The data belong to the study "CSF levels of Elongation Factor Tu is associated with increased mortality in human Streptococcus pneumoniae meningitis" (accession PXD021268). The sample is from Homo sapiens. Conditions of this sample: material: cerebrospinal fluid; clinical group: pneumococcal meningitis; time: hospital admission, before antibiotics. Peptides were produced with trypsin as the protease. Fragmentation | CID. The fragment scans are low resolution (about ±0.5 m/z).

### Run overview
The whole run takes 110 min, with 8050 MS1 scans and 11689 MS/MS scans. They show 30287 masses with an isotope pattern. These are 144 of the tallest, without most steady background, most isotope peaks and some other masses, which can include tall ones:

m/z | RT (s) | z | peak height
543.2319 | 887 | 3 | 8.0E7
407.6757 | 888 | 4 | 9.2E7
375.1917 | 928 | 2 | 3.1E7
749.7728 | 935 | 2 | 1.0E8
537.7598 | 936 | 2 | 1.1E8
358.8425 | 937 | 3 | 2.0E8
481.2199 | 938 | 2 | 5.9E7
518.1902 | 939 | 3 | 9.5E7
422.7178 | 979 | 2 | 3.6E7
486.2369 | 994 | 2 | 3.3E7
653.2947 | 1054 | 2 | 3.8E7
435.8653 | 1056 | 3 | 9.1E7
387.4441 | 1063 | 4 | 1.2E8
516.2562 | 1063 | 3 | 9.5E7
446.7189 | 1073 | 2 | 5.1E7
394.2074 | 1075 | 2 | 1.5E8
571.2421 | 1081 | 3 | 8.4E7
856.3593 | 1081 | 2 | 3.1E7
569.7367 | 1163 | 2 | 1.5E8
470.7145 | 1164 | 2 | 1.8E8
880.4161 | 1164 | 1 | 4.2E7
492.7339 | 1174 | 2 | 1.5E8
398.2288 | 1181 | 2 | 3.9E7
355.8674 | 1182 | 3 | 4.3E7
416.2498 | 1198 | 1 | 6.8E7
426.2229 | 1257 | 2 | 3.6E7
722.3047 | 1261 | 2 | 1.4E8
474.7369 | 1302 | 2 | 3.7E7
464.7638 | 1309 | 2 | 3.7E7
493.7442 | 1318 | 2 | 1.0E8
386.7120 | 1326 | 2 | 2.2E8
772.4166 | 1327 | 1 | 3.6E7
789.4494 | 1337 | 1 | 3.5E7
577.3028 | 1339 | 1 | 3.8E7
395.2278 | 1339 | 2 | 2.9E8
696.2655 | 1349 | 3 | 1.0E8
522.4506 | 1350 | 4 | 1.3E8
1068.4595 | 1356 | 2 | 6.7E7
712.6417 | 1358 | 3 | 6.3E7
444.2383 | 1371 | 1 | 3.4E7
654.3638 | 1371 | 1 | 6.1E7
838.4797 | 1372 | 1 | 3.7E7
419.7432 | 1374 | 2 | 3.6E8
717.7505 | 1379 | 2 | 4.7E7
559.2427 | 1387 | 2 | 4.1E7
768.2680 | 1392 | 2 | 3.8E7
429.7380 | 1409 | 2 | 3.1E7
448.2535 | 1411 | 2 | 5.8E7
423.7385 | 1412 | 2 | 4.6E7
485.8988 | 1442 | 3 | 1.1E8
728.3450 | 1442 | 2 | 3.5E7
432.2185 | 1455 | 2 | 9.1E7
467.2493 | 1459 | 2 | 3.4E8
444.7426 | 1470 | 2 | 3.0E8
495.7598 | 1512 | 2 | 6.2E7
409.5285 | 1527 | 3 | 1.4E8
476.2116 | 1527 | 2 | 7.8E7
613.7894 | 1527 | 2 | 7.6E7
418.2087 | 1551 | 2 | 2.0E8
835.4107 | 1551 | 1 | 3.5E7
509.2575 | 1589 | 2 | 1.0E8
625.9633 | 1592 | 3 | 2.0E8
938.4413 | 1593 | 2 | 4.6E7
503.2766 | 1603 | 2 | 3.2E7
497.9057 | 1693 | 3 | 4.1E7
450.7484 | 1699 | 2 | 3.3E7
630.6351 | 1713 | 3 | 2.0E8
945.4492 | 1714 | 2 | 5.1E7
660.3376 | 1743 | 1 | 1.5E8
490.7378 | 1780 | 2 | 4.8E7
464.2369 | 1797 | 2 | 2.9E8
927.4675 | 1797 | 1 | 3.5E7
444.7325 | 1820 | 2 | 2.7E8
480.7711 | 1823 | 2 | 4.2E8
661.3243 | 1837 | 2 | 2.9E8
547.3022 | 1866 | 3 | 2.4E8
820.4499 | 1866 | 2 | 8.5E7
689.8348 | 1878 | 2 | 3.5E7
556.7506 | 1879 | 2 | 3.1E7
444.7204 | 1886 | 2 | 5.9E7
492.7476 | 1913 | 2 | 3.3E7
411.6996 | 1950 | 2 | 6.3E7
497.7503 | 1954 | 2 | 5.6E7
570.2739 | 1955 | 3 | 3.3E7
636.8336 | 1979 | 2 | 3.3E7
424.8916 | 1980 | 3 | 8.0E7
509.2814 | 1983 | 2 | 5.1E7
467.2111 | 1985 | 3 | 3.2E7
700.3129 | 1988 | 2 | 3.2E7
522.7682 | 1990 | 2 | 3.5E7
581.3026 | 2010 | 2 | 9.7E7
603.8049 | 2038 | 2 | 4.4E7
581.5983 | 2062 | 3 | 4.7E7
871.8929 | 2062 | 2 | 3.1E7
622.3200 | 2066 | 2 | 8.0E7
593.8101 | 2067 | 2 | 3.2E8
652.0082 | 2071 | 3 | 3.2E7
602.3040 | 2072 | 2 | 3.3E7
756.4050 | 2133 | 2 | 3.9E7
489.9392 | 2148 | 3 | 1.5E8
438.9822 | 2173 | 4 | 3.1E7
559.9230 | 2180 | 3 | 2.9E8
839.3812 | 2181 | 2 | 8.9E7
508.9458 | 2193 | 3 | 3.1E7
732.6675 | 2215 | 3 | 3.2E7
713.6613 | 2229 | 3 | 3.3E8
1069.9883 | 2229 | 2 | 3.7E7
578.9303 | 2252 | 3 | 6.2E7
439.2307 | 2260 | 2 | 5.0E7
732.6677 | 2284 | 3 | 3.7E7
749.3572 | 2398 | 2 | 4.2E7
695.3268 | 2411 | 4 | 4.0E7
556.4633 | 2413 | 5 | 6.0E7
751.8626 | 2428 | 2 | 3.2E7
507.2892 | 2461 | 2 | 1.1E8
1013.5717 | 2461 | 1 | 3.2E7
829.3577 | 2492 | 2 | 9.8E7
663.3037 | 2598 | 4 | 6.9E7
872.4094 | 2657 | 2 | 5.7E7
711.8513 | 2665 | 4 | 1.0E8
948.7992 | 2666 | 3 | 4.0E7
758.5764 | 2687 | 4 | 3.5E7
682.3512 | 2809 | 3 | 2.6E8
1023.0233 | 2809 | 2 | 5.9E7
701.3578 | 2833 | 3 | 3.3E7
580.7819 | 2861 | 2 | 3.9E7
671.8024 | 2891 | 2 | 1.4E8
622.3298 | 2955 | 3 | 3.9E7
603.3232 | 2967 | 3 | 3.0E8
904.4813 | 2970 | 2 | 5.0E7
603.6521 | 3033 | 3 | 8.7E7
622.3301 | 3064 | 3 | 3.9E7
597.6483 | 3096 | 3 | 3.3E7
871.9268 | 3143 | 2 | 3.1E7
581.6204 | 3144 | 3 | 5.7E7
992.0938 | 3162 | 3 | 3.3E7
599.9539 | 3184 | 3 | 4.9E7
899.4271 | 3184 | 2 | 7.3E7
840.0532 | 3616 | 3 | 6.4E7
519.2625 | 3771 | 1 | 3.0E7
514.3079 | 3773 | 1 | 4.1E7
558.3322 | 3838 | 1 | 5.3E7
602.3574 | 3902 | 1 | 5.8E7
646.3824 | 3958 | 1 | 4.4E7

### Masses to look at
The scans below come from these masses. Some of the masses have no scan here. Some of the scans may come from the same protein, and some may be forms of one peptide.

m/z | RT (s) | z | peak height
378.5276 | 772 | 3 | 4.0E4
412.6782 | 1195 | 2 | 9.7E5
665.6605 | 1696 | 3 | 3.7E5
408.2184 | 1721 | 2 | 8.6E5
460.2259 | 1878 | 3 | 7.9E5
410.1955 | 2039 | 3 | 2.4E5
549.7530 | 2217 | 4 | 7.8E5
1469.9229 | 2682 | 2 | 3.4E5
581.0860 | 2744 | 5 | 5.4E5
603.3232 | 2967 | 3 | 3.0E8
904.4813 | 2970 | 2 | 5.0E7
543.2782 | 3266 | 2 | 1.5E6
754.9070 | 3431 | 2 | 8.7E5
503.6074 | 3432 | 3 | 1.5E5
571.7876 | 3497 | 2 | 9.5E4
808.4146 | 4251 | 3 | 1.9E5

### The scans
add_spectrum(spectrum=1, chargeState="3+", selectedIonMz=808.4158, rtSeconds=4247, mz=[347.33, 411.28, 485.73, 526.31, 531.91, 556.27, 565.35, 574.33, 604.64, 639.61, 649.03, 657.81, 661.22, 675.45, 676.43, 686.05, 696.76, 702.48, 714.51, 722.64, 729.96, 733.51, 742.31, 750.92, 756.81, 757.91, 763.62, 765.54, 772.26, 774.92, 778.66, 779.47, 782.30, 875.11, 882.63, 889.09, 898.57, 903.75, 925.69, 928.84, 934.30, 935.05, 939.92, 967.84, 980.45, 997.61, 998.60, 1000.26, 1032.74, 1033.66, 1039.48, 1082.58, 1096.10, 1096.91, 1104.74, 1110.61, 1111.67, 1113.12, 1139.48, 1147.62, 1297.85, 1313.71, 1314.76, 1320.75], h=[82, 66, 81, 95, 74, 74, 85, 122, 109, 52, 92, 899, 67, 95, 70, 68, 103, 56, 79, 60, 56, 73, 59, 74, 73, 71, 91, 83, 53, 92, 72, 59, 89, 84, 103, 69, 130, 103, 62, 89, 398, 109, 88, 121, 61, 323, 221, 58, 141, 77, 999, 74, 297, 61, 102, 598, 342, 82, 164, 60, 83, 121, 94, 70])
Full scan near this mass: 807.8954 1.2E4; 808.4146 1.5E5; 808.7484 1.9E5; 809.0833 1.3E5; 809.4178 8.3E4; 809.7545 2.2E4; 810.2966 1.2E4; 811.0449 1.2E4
Fragment matches: y_3 +LSK 347.33, y_5 +NI 574.33, y_6 +T 675.45, y_8 +DI 903.75, y_9 +E 1032.74, y_12 +PLA 1313.71, y_12²⁺ 657.81, y_14²⁺ +VL 763.62, b_8 898.57, b_9 +V 997.61, b_10 +L 1110.61, b_11²⁺ +P 604.64, b_12 +L 1320.75, b_12²⁺ 661.22, b_13²⁺ +A 696.76, b_16²⁺ +EDI 875.11, b_17²⁺ +T 925.69, b_19²⁺ +NI 1039.48, b_21²⁺ +LS 1139.48, b_7-H2O 765.54, b_9+i 998.60, y_9+i 1033.66, b_10+i 1111.67, y_12+i 1314.76
Best hit: [Carbamidomethyl]-VPTADLEDVLPLAEDITNILSK [long shot]; or VPTADLE[Carbamidomethyl]DVLPLAEDITNILSK [long shot]
Too few site-determining ions to place the modification firmly.
From: Vitamin D-binding protein (GC, P02774), if the peptide is right

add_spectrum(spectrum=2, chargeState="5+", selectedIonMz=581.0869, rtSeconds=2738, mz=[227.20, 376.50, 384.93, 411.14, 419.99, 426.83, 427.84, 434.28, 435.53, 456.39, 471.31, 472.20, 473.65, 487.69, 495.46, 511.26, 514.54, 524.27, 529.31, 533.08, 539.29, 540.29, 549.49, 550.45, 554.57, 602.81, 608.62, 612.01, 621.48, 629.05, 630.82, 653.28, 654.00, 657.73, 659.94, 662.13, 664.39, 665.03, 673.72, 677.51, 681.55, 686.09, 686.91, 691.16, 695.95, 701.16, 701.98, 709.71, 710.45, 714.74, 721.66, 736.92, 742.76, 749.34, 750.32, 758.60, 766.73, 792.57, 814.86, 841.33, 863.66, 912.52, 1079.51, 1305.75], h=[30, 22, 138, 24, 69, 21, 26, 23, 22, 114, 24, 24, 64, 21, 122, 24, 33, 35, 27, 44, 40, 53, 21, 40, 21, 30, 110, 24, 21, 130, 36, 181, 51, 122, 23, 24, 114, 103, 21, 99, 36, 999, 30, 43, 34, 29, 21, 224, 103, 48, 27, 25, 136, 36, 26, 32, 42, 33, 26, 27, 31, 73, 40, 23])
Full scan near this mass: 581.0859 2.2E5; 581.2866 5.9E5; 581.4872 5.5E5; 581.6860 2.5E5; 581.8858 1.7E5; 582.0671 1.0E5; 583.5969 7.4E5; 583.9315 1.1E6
Fragment matches: y_11²⁺ 629.05, y_12²⁺ +G 657.73, y_13²⁺ +G 686.09, y_14²⁺ +L 742.76, y_14³⁺ 495.46, y_17³⁺ +PEL 608.62, y_19³⁺ +PA 664.39, b_7²⁺ 456.39, b_9 +PA 1079.51, b_11²⁺ +PE 653.28, b_12²⁺ +L 709.71, b_4-H2O 539.29
Best hit: [Carbamidomethyl]-THTC[Carbamidomethyl]PPC[Carbamidomethyl]PAPELLGGPSVFLFPPKPK [long shot]; or TH[Carbamidomethyl]TC[Carbamidomethyl]PPC[Carbamidomethyl]PAPELLGGPSVFLFPPKPK [long shot]
Too few site-determining ions to place the modification firmly.
From: Immunoglobulin gamma-1 heavy chain (P0DOX5) (or a close relative), if the peptide is right

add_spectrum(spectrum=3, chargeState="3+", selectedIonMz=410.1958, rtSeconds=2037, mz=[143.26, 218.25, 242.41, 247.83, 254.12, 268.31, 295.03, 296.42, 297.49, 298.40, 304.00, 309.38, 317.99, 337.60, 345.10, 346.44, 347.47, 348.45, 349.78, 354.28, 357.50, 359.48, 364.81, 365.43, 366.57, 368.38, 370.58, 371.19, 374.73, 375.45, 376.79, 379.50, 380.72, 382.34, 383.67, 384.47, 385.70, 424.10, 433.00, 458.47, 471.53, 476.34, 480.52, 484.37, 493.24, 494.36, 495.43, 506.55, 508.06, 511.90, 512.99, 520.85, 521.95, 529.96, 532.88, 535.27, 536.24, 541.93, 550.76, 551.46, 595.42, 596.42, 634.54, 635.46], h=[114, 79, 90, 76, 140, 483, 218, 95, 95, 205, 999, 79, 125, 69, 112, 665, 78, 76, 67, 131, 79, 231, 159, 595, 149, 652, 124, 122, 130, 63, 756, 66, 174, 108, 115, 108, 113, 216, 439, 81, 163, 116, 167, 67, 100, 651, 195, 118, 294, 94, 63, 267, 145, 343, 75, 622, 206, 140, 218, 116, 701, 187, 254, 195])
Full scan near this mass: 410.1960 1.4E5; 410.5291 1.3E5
Fragment matches: y_4 494.36, b_9²⁺ 541.93, b_9-H2O²⁺ 532.88, y_6²⁺ or b_6²⁺ 368.38, y_4+i 495.43
Best hit: GYC[Carbamidomethyl]LKLTDMK [very likely]
From: Alpha-tectorin (TECTA, O75443)

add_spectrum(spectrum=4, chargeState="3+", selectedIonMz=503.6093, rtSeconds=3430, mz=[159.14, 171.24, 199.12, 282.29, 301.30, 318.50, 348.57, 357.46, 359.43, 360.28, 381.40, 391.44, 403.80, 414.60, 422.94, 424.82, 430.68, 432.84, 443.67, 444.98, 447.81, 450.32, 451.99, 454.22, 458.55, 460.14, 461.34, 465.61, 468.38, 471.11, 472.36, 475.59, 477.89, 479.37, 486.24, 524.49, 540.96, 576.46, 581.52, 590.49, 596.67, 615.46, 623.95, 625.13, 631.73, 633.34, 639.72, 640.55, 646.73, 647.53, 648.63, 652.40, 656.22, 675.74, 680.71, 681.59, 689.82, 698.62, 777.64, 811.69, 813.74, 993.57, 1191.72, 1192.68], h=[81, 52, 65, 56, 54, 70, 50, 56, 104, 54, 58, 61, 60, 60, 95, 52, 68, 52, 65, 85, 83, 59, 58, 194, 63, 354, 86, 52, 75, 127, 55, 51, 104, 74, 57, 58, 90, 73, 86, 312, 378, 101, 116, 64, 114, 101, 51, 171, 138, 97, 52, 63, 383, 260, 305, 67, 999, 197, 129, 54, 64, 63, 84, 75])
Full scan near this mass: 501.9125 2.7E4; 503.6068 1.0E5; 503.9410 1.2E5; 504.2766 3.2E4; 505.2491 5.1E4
Fragment matches: y_11²⁺ 656.22, b_2 +VV 199.12, b_11 1191.72, b_11²⁺ 596.67, b_12²⁺ +W 689.82, a_2 171.24, b_7 or y_5 698.62, imm(W) 159.14, b_11+i 1192.68
Best hit: VVSVLTVLHQDWL [very likely]
From: Immunoglobulin gamma-1 heavy chain (P0DOX5) (or a close relative)

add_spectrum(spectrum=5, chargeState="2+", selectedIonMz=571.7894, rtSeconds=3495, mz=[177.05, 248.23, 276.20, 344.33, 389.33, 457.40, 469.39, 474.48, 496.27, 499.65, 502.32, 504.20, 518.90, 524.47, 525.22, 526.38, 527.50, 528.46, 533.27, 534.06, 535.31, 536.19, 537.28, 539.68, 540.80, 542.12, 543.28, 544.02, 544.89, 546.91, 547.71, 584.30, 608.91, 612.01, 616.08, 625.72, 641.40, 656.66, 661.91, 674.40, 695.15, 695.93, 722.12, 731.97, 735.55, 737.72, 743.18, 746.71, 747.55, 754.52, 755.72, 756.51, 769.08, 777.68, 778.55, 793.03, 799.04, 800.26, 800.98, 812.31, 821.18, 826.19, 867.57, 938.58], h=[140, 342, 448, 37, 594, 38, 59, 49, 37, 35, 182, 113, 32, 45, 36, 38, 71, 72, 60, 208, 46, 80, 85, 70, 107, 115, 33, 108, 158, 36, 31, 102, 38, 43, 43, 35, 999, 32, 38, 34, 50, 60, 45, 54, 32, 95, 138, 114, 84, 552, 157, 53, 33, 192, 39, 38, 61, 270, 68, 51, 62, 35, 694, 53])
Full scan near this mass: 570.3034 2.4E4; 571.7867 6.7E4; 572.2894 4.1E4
Fragment matches: y_3 +FFR 469.39, y_4 +D 584.30, y_5 +G 641.40, y_6 +L 754.52, y_7 +L 867.57, y_8 +A 938.58, b_2 +[Carbamidomethyl]-FA 276.20, b_3 +L 389.33, b_4 +L 502.32, b_6 +GD 674.40, a_1 177.05, a_2 248.23
Best hit: [Carbamidomethyl]-FALLGDFFR [very likely]
From: Cathelicidin antimicrobial peptide (CAMP, P49913)

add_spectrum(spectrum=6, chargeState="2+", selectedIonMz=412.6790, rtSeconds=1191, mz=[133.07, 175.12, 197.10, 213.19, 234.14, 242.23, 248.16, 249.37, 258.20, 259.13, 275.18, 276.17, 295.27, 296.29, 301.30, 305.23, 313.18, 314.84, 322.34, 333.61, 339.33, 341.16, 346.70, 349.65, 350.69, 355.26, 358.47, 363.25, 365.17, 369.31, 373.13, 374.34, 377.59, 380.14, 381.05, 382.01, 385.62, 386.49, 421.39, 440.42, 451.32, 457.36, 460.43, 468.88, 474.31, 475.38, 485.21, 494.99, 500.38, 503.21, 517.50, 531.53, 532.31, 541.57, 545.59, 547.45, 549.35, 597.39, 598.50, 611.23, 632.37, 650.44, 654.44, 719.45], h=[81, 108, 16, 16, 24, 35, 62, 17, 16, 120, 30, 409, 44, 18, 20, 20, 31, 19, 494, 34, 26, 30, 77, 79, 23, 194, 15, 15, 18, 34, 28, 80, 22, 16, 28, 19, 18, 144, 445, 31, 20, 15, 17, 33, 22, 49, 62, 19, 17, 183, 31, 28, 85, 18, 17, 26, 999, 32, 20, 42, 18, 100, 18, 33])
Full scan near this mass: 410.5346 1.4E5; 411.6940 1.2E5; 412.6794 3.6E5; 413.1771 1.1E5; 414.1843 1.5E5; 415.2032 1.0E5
Fragment matches: y_1 +R 175.12, y_5 549.35, y_5²⁺ 275.18, y_6²⁺ +K 339.33, b_2 +M[Oxidation]K 276.17, b_6 650.44, y_5-NH3 532.31, b_2-NH3 259.13, a_2 248.16
Best hit: M[Oxidation]KADGMR [toss-up]

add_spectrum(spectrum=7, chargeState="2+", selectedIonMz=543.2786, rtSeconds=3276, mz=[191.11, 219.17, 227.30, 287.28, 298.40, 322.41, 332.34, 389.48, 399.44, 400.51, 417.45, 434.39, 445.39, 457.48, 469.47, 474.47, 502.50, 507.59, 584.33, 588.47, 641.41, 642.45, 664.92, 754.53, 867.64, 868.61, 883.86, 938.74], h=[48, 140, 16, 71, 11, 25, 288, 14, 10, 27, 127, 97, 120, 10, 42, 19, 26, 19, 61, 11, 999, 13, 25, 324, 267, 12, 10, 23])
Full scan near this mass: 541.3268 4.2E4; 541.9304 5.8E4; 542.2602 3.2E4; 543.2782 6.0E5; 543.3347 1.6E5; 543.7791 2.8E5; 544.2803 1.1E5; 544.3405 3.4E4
Relative to scan 5, the neutral mass is about 57.02 Da lighter. Recurring here: that scan's y_3, y_4, y_5, y_6, y_7 and y_8. Moved by the same mass: that scan's b_2 to 219.17, b_3 to 332.34, b_4 to 445.39.
Fragment matches: y_2 +FR 322.41, y_3 +F 469.47, y_4 +D 584.33, y_5 +G 641.41, y_6 +L 754.53, y_7 +L 867.64, y_7²⁺ 434.39, y_8 +A 938.74, b_2 +FA 219.17, b_3 +L 332.34, b_4 +L 445.39, b_5 +G 502.50, a_2 191.11, a_4 417.45, y_5+i 642.45, y_7+i 868.61
Best hit: FALLGDFFR [near certain]
From: Cathelicidin antimicrobial peptide (CAMP, P49913)

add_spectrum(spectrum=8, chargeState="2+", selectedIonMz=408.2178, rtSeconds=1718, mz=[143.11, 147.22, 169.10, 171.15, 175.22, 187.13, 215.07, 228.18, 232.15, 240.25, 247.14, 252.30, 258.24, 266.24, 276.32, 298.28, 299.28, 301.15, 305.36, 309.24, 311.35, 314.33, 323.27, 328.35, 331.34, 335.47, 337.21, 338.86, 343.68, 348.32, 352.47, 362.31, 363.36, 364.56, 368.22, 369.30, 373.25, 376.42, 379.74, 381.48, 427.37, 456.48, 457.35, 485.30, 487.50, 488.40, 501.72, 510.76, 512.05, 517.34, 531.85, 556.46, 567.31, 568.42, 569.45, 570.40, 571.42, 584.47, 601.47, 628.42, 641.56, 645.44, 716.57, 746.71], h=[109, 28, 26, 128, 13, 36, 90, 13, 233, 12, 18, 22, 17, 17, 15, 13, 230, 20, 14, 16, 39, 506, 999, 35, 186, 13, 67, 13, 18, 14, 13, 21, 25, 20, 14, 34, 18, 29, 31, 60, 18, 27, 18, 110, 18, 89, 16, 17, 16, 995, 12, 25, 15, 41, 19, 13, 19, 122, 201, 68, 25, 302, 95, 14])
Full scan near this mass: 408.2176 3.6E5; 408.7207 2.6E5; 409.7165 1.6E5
Fragment matches: y_1 +K 147.22, y_3 +AL 331.34, y_4²⁺ +P 215.07, y_6 +C[Carbamidomethyl]G 645.44, y_6²⁺ 323.27, b_2 +LG 171.15, b_6 556.46, y_3-NH3 314.33, y_6-NH3 628.42, a_2 143.11, b_5 or y_5 485.30
Best hit: LGC[Carbamidomethyl]GPALK [toss-up]; or VAQGWVR [long shot]
More than one peptide fits the precursor and some of the fragments.
From: Scavenger receptor cysteine-rich type 1 protein M130 (CD163, Q86VB7), if the peptide is right

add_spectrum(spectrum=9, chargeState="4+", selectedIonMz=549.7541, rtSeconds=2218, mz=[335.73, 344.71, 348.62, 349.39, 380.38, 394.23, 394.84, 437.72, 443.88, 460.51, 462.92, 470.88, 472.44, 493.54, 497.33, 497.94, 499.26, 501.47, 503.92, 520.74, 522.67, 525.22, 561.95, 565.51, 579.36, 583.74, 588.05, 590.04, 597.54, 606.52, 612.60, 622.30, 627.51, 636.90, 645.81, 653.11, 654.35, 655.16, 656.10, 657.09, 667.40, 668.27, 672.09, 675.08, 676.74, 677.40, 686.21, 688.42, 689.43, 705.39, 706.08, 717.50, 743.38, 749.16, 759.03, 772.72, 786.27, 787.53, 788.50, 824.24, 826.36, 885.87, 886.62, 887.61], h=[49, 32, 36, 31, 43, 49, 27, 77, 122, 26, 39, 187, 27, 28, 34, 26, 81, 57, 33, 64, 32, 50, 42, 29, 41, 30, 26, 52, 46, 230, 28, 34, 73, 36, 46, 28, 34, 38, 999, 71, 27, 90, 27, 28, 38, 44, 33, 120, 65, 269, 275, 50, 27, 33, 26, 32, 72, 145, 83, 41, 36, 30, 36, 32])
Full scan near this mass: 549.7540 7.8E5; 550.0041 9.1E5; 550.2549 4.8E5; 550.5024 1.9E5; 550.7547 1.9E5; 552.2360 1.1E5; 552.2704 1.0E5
Fragment matches: y_10²⁺ 606.52, y_11²⁺ +V 656.10, y_12²⁺ +V 705.39, b_6 688.42, b_7 +V 787.53, b_8²⁺ +V 443.88, y_8²⁺ or y_12³⁺ 470.88, b_6+i 689.43, b_7+i 788.50
Best hit: TPEVTC[Carbamidomethyl]VVVD[Carbamidomethyl]VSHEDPEVK [long shot]; or TPEVTC[Carbamidomethyl]VVVDVSH[Carbamidomethyl]EDPEVK [long shot]; or TPEVTC[Carbamidomethyl]VVVDVSHE[Carbamidomethyl]DPEVK [long shot]
Too few site-determining ions to place the modification firmly.
From: Immunoglobulin gamma-1 heavy chain (P0DOX5) (or a close relative), if the peptide is right

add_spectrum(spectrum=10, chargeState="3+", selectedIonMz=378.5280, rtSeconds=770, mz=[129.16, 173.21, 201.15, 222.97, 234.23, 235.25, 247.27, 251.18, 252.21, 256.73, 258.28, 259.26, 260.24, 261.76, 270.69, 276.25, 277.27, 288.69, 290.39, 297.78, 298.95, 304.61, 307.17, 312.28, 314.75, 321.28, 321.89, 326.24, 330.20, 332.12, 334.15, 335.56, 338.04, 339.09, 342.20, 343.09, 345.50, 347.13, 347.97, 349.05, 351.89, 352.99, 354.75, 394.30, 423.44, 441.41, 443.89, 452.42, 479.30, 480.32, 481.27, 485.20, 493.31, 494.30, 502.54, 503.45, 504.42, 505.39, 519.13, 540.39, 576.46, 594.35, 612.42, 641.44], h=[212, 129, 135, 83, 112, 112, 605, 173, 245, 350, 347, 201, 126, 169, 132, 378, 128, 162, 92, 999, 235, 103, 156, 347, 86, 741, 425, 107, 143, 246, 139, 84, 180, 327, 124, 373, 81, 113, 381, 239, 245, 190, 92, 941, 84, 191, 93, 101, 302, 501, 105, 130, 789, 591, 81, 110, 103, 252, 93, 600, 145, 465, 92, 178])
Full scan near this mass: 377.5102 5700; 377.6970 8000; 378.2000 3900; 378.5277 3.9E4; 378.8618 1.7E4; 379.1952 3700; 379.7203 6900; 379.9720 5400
Fragment matches: y_2 +EK 276.25, y_4 +TY 540.39, y_4²⁺ 270.69, y_5 +T 641.44, y_5²⁺ 321.28, b_4 493.31, b_4²⁺ 247.27, b_5 +T 594.35, b_5²⁺ 297.78, y_1-H2O 129.16
Best hit: [Carbamidomethyl]-LHGKTTYEK [long shot]; or LHGK[Carbamidomethyl]TTYEK [long shot]
Too few site-determining ions to place the modification firmly.
From: Lactotransferrin (LTF, P02788), if the peptide is right

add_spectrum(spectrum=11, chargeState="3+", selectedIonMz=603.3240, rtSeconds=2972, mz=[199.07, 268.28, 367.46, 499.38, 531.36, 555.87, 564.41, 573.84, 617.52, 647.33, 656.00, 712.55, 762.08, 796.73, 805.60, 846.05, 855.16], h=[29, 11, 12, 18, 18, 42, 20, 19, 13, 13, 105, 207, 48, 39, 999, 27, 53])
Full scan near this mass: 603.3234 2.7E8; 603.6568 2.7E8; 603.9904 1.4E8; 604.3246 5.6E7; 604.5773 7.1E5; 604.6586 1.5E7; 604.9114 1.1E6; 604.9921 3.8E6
Fragment matches: y_9²⁺ 555.87, y_11²⁺ +TV 656.00, y_12²⁺ +L 712.55, y_13²⁺ +V 762.08, y_14²⁺ +S 805.60, y_15²⁺ +V 855.16, b_2 +VV 199.07, y_15-H2O²⁺ 846.05
Best hit: VVSVLTVLHQDWLNGK [near certain]
From: Immunoglobulin gamma-1 heavy chain (P0DOX5) (or a close relative)

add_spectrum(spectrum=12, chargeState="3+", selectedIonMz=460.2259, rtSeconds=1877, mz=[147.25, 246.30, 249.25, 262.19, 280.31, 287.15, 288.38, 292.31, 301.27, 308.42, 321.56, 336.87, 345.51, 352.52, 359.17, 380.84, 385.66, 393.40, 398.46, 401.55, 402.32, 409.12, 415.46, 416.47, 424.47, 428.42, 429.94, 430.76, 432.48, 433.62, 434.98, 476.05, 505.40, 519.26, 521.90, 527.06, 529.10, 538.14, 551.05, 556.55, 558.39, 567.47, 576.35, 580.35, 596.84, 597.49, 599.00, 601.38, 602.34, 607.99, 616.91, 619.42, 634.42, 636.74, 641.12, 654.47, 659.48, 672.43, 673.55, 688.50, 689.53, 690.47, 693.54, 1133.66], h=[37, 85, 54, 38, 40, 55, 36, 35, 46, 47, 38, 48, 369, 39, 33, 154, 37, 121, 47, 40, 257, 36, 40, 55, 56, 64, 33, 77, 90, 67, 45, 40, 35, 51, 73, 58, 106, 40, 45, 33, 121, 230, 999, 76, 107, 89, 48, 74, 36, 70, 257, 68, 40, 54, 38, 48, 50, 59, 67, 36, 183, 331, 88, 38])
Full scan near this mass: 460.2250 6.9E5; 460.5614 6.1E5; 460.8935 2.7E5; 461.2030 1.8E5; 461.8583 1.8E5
Fragment matches: y_1 +K 147.25, y_2 +V 246.30, y_5 +GC[Carbamidomethyl]L 576.35, y_6 +L 689.53, y_7²⁺ +A 380.84, y_8²⁺ +A 416.47, b_7 619.42, b_8 +A 690.47, b_9²⁺ +L 402.32, b_13²⁺ 616.91, b_7-H2O 601.38, b_7-H2O²⁺ 301.27, b_9-H2O²⁺ 393.40, y_6²⁺ or b_8²⁺ 345.51, y_12²⁺ or b_12²⁺ 567.47, b_7-H2O+i 602.34
Best hit: [Carbamidomethyl]-STSGGTAALGC[Carbamidomethyl]LVK [likely]
From: Immunoglobulin gamma-1 heavy chain (P0DOX5) (or a close relative), if the peptide is right

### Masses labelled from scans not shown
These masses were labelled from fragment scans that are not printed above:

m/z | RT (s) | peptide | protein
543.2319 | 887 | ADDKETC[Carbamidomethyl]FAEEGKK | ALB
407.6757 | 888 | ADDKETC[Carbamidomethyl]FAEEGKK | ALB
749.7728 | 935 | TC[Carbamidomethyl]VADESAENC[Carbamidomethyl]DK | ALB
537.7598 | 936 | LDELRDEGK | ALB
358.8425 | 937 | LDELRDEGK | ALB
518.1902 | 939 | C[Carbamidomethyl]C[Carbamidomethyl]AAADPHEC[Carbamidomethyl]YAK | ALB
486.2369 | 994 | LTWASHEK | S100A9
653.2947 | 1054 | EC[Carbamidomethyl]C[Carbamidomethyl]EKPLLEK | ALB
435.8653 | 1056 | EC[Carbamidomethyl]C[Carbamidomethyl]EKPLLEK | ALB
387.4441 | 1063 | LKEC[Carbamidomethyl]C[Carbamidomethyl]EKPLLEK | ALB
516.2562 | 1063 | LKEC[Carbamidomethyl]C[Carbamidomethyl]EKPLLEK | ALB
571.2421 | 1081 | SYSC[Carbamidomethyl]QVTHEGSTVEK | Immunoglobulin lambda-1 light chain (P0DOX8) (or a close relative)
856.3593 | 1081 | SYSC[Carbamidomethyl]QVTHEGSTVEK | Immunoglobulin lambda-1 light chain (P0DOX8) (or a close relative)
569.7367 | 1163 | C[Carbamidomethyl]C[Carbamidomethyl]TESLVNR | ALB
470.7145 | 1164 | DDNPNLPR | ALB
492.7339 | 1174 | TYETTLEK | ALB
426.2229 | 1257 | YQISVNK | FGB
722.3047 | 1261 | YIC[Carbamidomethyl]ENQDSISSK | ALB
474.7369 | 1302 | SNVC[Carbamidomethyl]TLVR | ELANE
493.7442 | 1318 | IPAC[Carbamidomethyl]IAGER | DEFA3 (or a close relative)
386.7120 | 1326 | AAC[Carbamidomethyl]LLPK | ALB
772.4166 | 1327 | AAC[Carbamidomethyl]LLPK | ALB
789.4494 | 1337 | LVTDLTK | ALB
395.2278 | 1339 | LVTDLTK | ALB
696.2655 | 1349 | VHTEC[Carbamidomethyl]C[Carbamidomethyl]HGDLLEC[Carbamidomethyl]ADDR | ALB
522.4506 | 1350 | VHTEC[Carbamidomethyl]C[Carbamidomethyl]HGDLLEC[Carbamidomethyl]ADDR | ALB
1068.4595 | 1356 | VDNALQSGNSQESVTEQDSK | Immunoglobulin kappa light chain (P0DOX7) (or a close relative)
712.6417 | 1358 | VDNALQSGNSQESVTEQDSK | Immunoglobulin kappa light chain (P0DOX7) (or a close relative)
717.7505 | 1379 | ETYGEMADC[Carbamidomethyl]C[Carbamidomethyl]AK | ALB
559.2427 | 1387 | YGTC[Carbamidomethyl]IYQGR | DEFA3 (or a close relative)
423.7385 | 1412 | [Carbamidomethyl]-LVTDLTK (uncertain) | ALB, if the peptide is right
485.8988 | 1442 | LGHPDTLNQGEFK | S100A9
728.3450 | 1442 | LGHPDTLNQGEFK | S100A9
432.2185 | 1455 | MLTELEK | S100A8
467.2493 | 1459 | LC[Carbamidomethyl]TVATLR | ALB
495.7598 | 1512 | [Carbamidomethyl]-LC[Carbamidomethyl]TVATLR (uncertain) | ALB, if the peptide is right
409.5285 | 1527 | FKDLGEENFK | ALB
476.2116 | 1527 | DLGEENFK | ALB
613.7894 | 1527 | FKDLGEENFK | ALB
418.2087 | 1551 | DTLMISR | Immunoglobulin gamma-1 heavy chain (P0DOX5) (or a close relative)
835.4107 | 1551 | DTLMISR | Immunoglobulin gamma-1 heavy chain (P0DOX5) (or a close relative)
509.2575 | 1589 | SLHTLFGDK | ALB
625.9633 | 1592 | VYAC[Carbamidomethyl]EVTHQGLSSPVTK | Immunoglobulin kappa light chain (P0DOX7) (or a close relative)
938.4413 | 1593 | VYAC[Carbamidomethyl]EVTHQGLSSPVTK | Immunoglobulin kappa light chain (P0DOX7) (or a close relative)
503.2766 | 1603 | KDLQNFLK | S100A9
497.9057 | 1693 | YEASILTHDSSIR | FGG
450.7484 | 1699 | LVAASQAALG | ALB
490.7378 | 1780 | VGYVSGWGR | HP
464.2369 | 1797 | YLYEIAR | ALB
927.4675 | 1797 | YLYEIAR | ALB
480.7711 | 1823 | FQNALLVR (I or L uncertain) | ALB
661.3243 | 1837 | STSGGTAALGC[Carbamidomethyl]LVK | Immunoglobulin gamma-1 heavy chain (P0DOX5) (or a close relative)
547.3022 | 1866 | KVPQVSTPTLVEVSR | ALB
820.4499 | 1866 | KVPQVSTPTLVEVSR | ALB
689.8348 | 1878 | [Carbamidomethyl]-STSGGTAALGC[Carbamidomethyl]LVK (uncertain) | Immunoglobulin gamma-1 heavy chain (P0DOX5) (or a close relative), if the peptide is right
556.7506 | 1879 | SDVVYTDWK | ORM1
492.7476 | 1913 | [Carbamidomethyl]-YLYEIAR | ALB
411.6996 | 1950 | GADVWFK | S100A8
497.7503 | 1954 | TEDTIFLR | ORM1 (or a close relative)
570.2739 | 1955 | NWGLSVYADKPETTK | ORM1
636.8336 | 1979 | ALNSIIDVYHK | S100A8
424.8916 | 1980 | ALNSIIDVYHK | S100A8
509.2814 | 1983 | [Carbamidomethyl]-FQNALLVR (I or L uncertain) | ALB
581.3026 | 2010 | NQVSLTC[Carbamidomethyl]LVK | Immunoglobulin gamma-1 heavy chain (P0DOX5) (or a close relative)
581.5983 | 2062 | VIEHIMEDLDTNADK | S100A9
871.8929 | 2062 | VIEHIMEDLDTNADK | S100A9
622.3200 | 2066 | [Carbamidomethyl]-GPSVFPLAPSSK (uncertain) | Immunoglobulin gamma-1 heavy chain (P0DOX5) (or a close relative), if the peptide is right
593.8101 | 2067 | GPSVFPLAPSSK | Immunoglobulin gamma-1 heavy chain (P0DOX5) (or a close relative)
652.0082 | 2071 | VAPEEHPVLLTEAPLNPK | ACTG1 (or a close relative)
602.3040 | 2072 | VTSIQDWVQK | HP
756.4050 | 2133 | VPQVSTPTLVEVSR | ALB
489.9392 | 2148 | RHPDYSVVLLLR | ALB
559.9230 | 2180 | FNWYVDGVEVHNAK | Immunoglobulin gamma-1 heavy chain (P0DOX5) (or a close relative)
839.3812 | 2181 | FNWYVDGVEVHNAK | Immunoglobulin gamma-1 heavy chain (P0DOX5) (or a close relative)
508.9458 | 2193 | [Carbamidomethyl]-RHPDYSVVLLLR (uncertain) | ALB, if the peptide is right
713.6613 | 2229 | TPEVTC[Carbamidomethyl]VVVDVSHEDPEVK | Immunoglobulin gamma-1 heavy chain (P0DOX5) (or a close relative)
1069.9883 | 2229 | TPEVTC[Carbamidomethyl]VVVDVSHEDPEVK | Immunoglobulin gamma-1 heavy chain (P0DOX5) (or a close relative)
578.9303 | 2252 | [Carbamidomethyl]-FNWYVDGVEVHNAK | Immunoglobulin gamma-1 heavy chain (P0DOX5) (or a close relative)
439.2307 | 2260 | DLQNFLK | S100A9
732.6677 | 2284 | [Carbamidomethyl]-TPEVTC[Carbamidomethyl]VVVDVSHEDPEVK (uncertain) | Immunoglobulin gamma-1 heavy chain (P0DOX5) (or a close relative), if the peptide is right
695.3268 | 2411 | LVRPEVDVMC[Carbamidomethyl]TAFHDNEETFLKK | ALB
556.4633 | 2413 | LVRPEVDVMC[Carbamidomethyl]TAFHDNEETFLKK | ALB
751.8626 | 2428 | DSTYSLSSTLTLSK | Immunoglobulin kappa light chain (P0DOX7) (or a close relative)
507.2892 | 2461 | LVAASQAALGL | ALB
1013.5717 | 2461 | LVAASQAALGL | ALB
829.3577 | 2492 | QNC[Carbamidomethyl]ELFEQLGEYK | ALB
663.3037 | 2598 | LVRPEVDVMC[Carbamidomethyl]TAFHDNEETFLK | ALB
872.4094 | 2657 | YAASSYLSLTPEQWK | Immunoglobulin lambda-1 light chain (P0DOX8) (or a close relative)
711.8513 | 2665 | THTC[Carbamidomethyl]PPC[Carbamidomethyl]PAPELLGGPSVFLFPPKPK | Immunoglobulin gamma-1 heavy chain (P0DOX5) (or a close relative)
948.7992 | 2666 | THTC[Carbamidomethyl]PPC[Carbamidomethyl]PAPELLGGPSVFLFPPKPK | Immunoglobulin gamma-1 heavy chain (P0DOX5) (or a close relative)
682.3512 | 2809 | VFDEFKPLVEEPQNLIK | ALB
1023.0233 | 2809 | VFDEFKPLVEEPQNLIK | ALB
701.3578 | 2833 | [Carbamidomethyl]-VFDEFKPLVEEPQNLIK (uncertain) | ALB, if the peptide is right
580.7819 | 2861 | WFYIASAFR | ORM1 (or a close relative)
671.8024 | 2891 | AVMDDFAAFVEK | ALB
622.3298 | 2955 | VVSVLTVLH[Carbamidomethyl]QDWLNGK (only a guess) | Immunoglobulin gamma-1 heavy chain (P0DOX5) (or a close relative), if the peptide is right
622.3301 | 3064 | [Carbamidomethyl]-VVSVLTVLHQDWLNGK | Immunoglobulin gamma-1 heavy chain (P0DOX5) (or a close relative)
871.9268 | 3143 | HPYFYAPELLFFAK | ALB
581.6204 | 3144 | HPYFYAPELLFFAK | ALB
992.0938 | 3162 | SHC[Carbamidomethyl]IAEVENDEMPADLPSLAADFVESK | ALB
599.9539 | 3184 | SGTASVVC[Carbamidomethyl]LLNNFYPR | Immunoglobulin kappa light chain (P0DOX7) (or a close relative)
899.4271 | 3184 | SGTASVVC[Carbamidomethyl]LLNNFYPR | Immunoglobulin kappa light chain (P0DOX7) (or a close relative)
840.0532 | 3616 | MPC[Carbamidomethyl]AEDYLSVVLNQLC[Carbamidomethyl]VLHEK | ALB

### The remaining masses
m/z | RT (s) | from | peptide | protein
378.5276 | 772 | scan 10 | [Carbamidomethyl]-LHGKTTYEK (only a guess) | LTF, if the peptide is right
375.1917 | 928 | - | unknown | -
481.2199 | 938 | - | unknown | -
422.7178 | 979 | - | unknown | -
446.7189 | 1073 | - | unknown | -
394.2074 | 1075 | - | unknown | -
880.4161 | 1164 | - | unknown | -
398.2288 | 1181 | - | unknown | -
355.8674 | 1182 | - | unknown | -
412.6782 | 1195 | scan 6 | M[Oxidation]KADGMR (uncertain) | -
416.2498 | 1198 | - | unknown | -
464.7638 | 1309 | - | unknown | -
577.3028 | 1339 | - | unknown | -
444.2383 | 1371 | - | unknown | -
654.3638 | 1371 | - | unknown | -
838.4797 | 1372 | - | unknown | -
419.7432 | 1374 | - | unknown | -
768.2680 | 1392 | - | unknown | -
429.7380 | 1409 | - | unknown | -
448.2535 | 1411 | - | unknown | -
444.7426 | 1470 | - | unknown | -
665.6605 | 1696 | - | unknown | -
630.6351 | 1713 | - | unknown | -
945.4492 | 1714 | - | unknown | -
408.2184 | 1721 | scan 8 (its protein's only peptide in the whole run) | LGC[Carbamidomethyl]GPALK (uncertain) | CD163, if the peptide is right (rests on one peptide)
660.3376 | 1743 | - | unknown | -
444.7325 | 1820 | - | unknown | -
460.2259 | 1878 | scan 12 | [Carbamidomethyl]-STSGGTAALGC[Carbamidomethyl]LVK (uncertain) | Immunoglobulin gamma-1 heavy chain (P0DOX5) (or a close relative), if the peptide is right
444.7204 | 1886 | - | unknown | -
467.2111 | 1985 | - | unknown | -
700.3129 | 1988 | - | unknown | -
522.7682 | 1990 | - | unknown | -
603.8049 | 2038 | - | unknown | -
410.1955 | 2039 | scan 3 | GYC[Carbamidomethyl]LKLTDMK | TECTA
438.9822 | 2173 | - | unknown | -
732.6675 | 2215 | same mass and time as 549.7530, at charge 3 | TPEVTC[Carbamidomethyl]VVVD[Carbamidomethyl]VSHEDPEVK (only a guess) | Immunoglobulin gamma-1 heavy chain (P0DOX5) (or a close relative), if the peptide is right
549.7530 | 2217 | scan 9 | TPEVTC[Carbamidomethyl]VVVD[Carbamidomethyl]VSHEDPEVK (only a guess) | Immunoglobulin gamma-1 heavy chain (P0DOX5) (or a close relative), if the peptide is right
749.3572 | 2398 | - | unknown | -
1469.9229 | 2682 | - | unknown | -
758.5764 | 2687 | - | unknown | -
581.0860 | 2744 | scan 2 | [Carbamidomethyl]-THTC[Carbamidomethyl]PPC[Carbamidomethyl]PAPELLGGPSVFLFPPKPK (only a guess) | Immunoglobulin gamma-1 heavy chain (P0DOX5) (or a close relative), if the peptide is right
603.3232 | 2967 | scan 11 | VVSVLTVLHQDWLNGK | Immunoglobulin gamma-1 heavy chain (P0DOX5) (or a close relative)
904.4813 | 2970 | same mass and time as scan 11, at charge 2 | VVSVLTVLHQDWLNGK | Immunoglobulin gamma-1 heavy chain (P0DOX5) (or a close relative)
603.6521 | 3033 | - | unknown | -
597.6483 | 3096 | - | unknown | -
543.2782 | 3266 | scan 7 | FALLGDFFR | CAMP
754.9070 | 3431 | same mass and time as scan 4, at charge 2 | VVSVLTVLHQDWL | Immunoglobulin gamma-1 heavy chain (P0DOX5) (or a close relative)
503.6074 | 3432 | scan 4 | VVSVLTVLHQDWL | Immunoglobulin gamma-1 heavy chain (P0DOX5) (or a close relative)
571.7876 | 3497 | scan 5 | [Carbamidomethyl]-FALLGDFFR | CAMP
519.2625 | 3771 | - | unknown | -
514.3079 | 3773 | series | probably a PEG-type polymer or detergent, one of a series 44.026 Da apart in neutral mass | -
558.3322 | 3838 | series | probably a PEG-type polymer or detergent, one of a series 44.026 Da apart in neutral mass | -
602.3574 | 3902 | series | probably a PEG-type polymer or detergent, one of a series 44.026 Da apart in neutral mass | -
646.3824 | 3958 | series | probably a PEG-type polymer or detergent, one of a series 44.026 Da apart in neutral mass | -
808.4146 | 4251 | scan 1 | [Carbamidomethyl]-VPTADLEDVLPLAEDITNILSK (only a guess) | GC, if the peptide is right

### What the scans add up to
- Scans 4 and 11: 2 peptides of Immunoglobulin gamma-1 heavy chain (P0DOX5). These scans cover residues 304-319 of its 449 residues. Each could also come from a close relative. Scans 2, 9 and 12 may belong here too.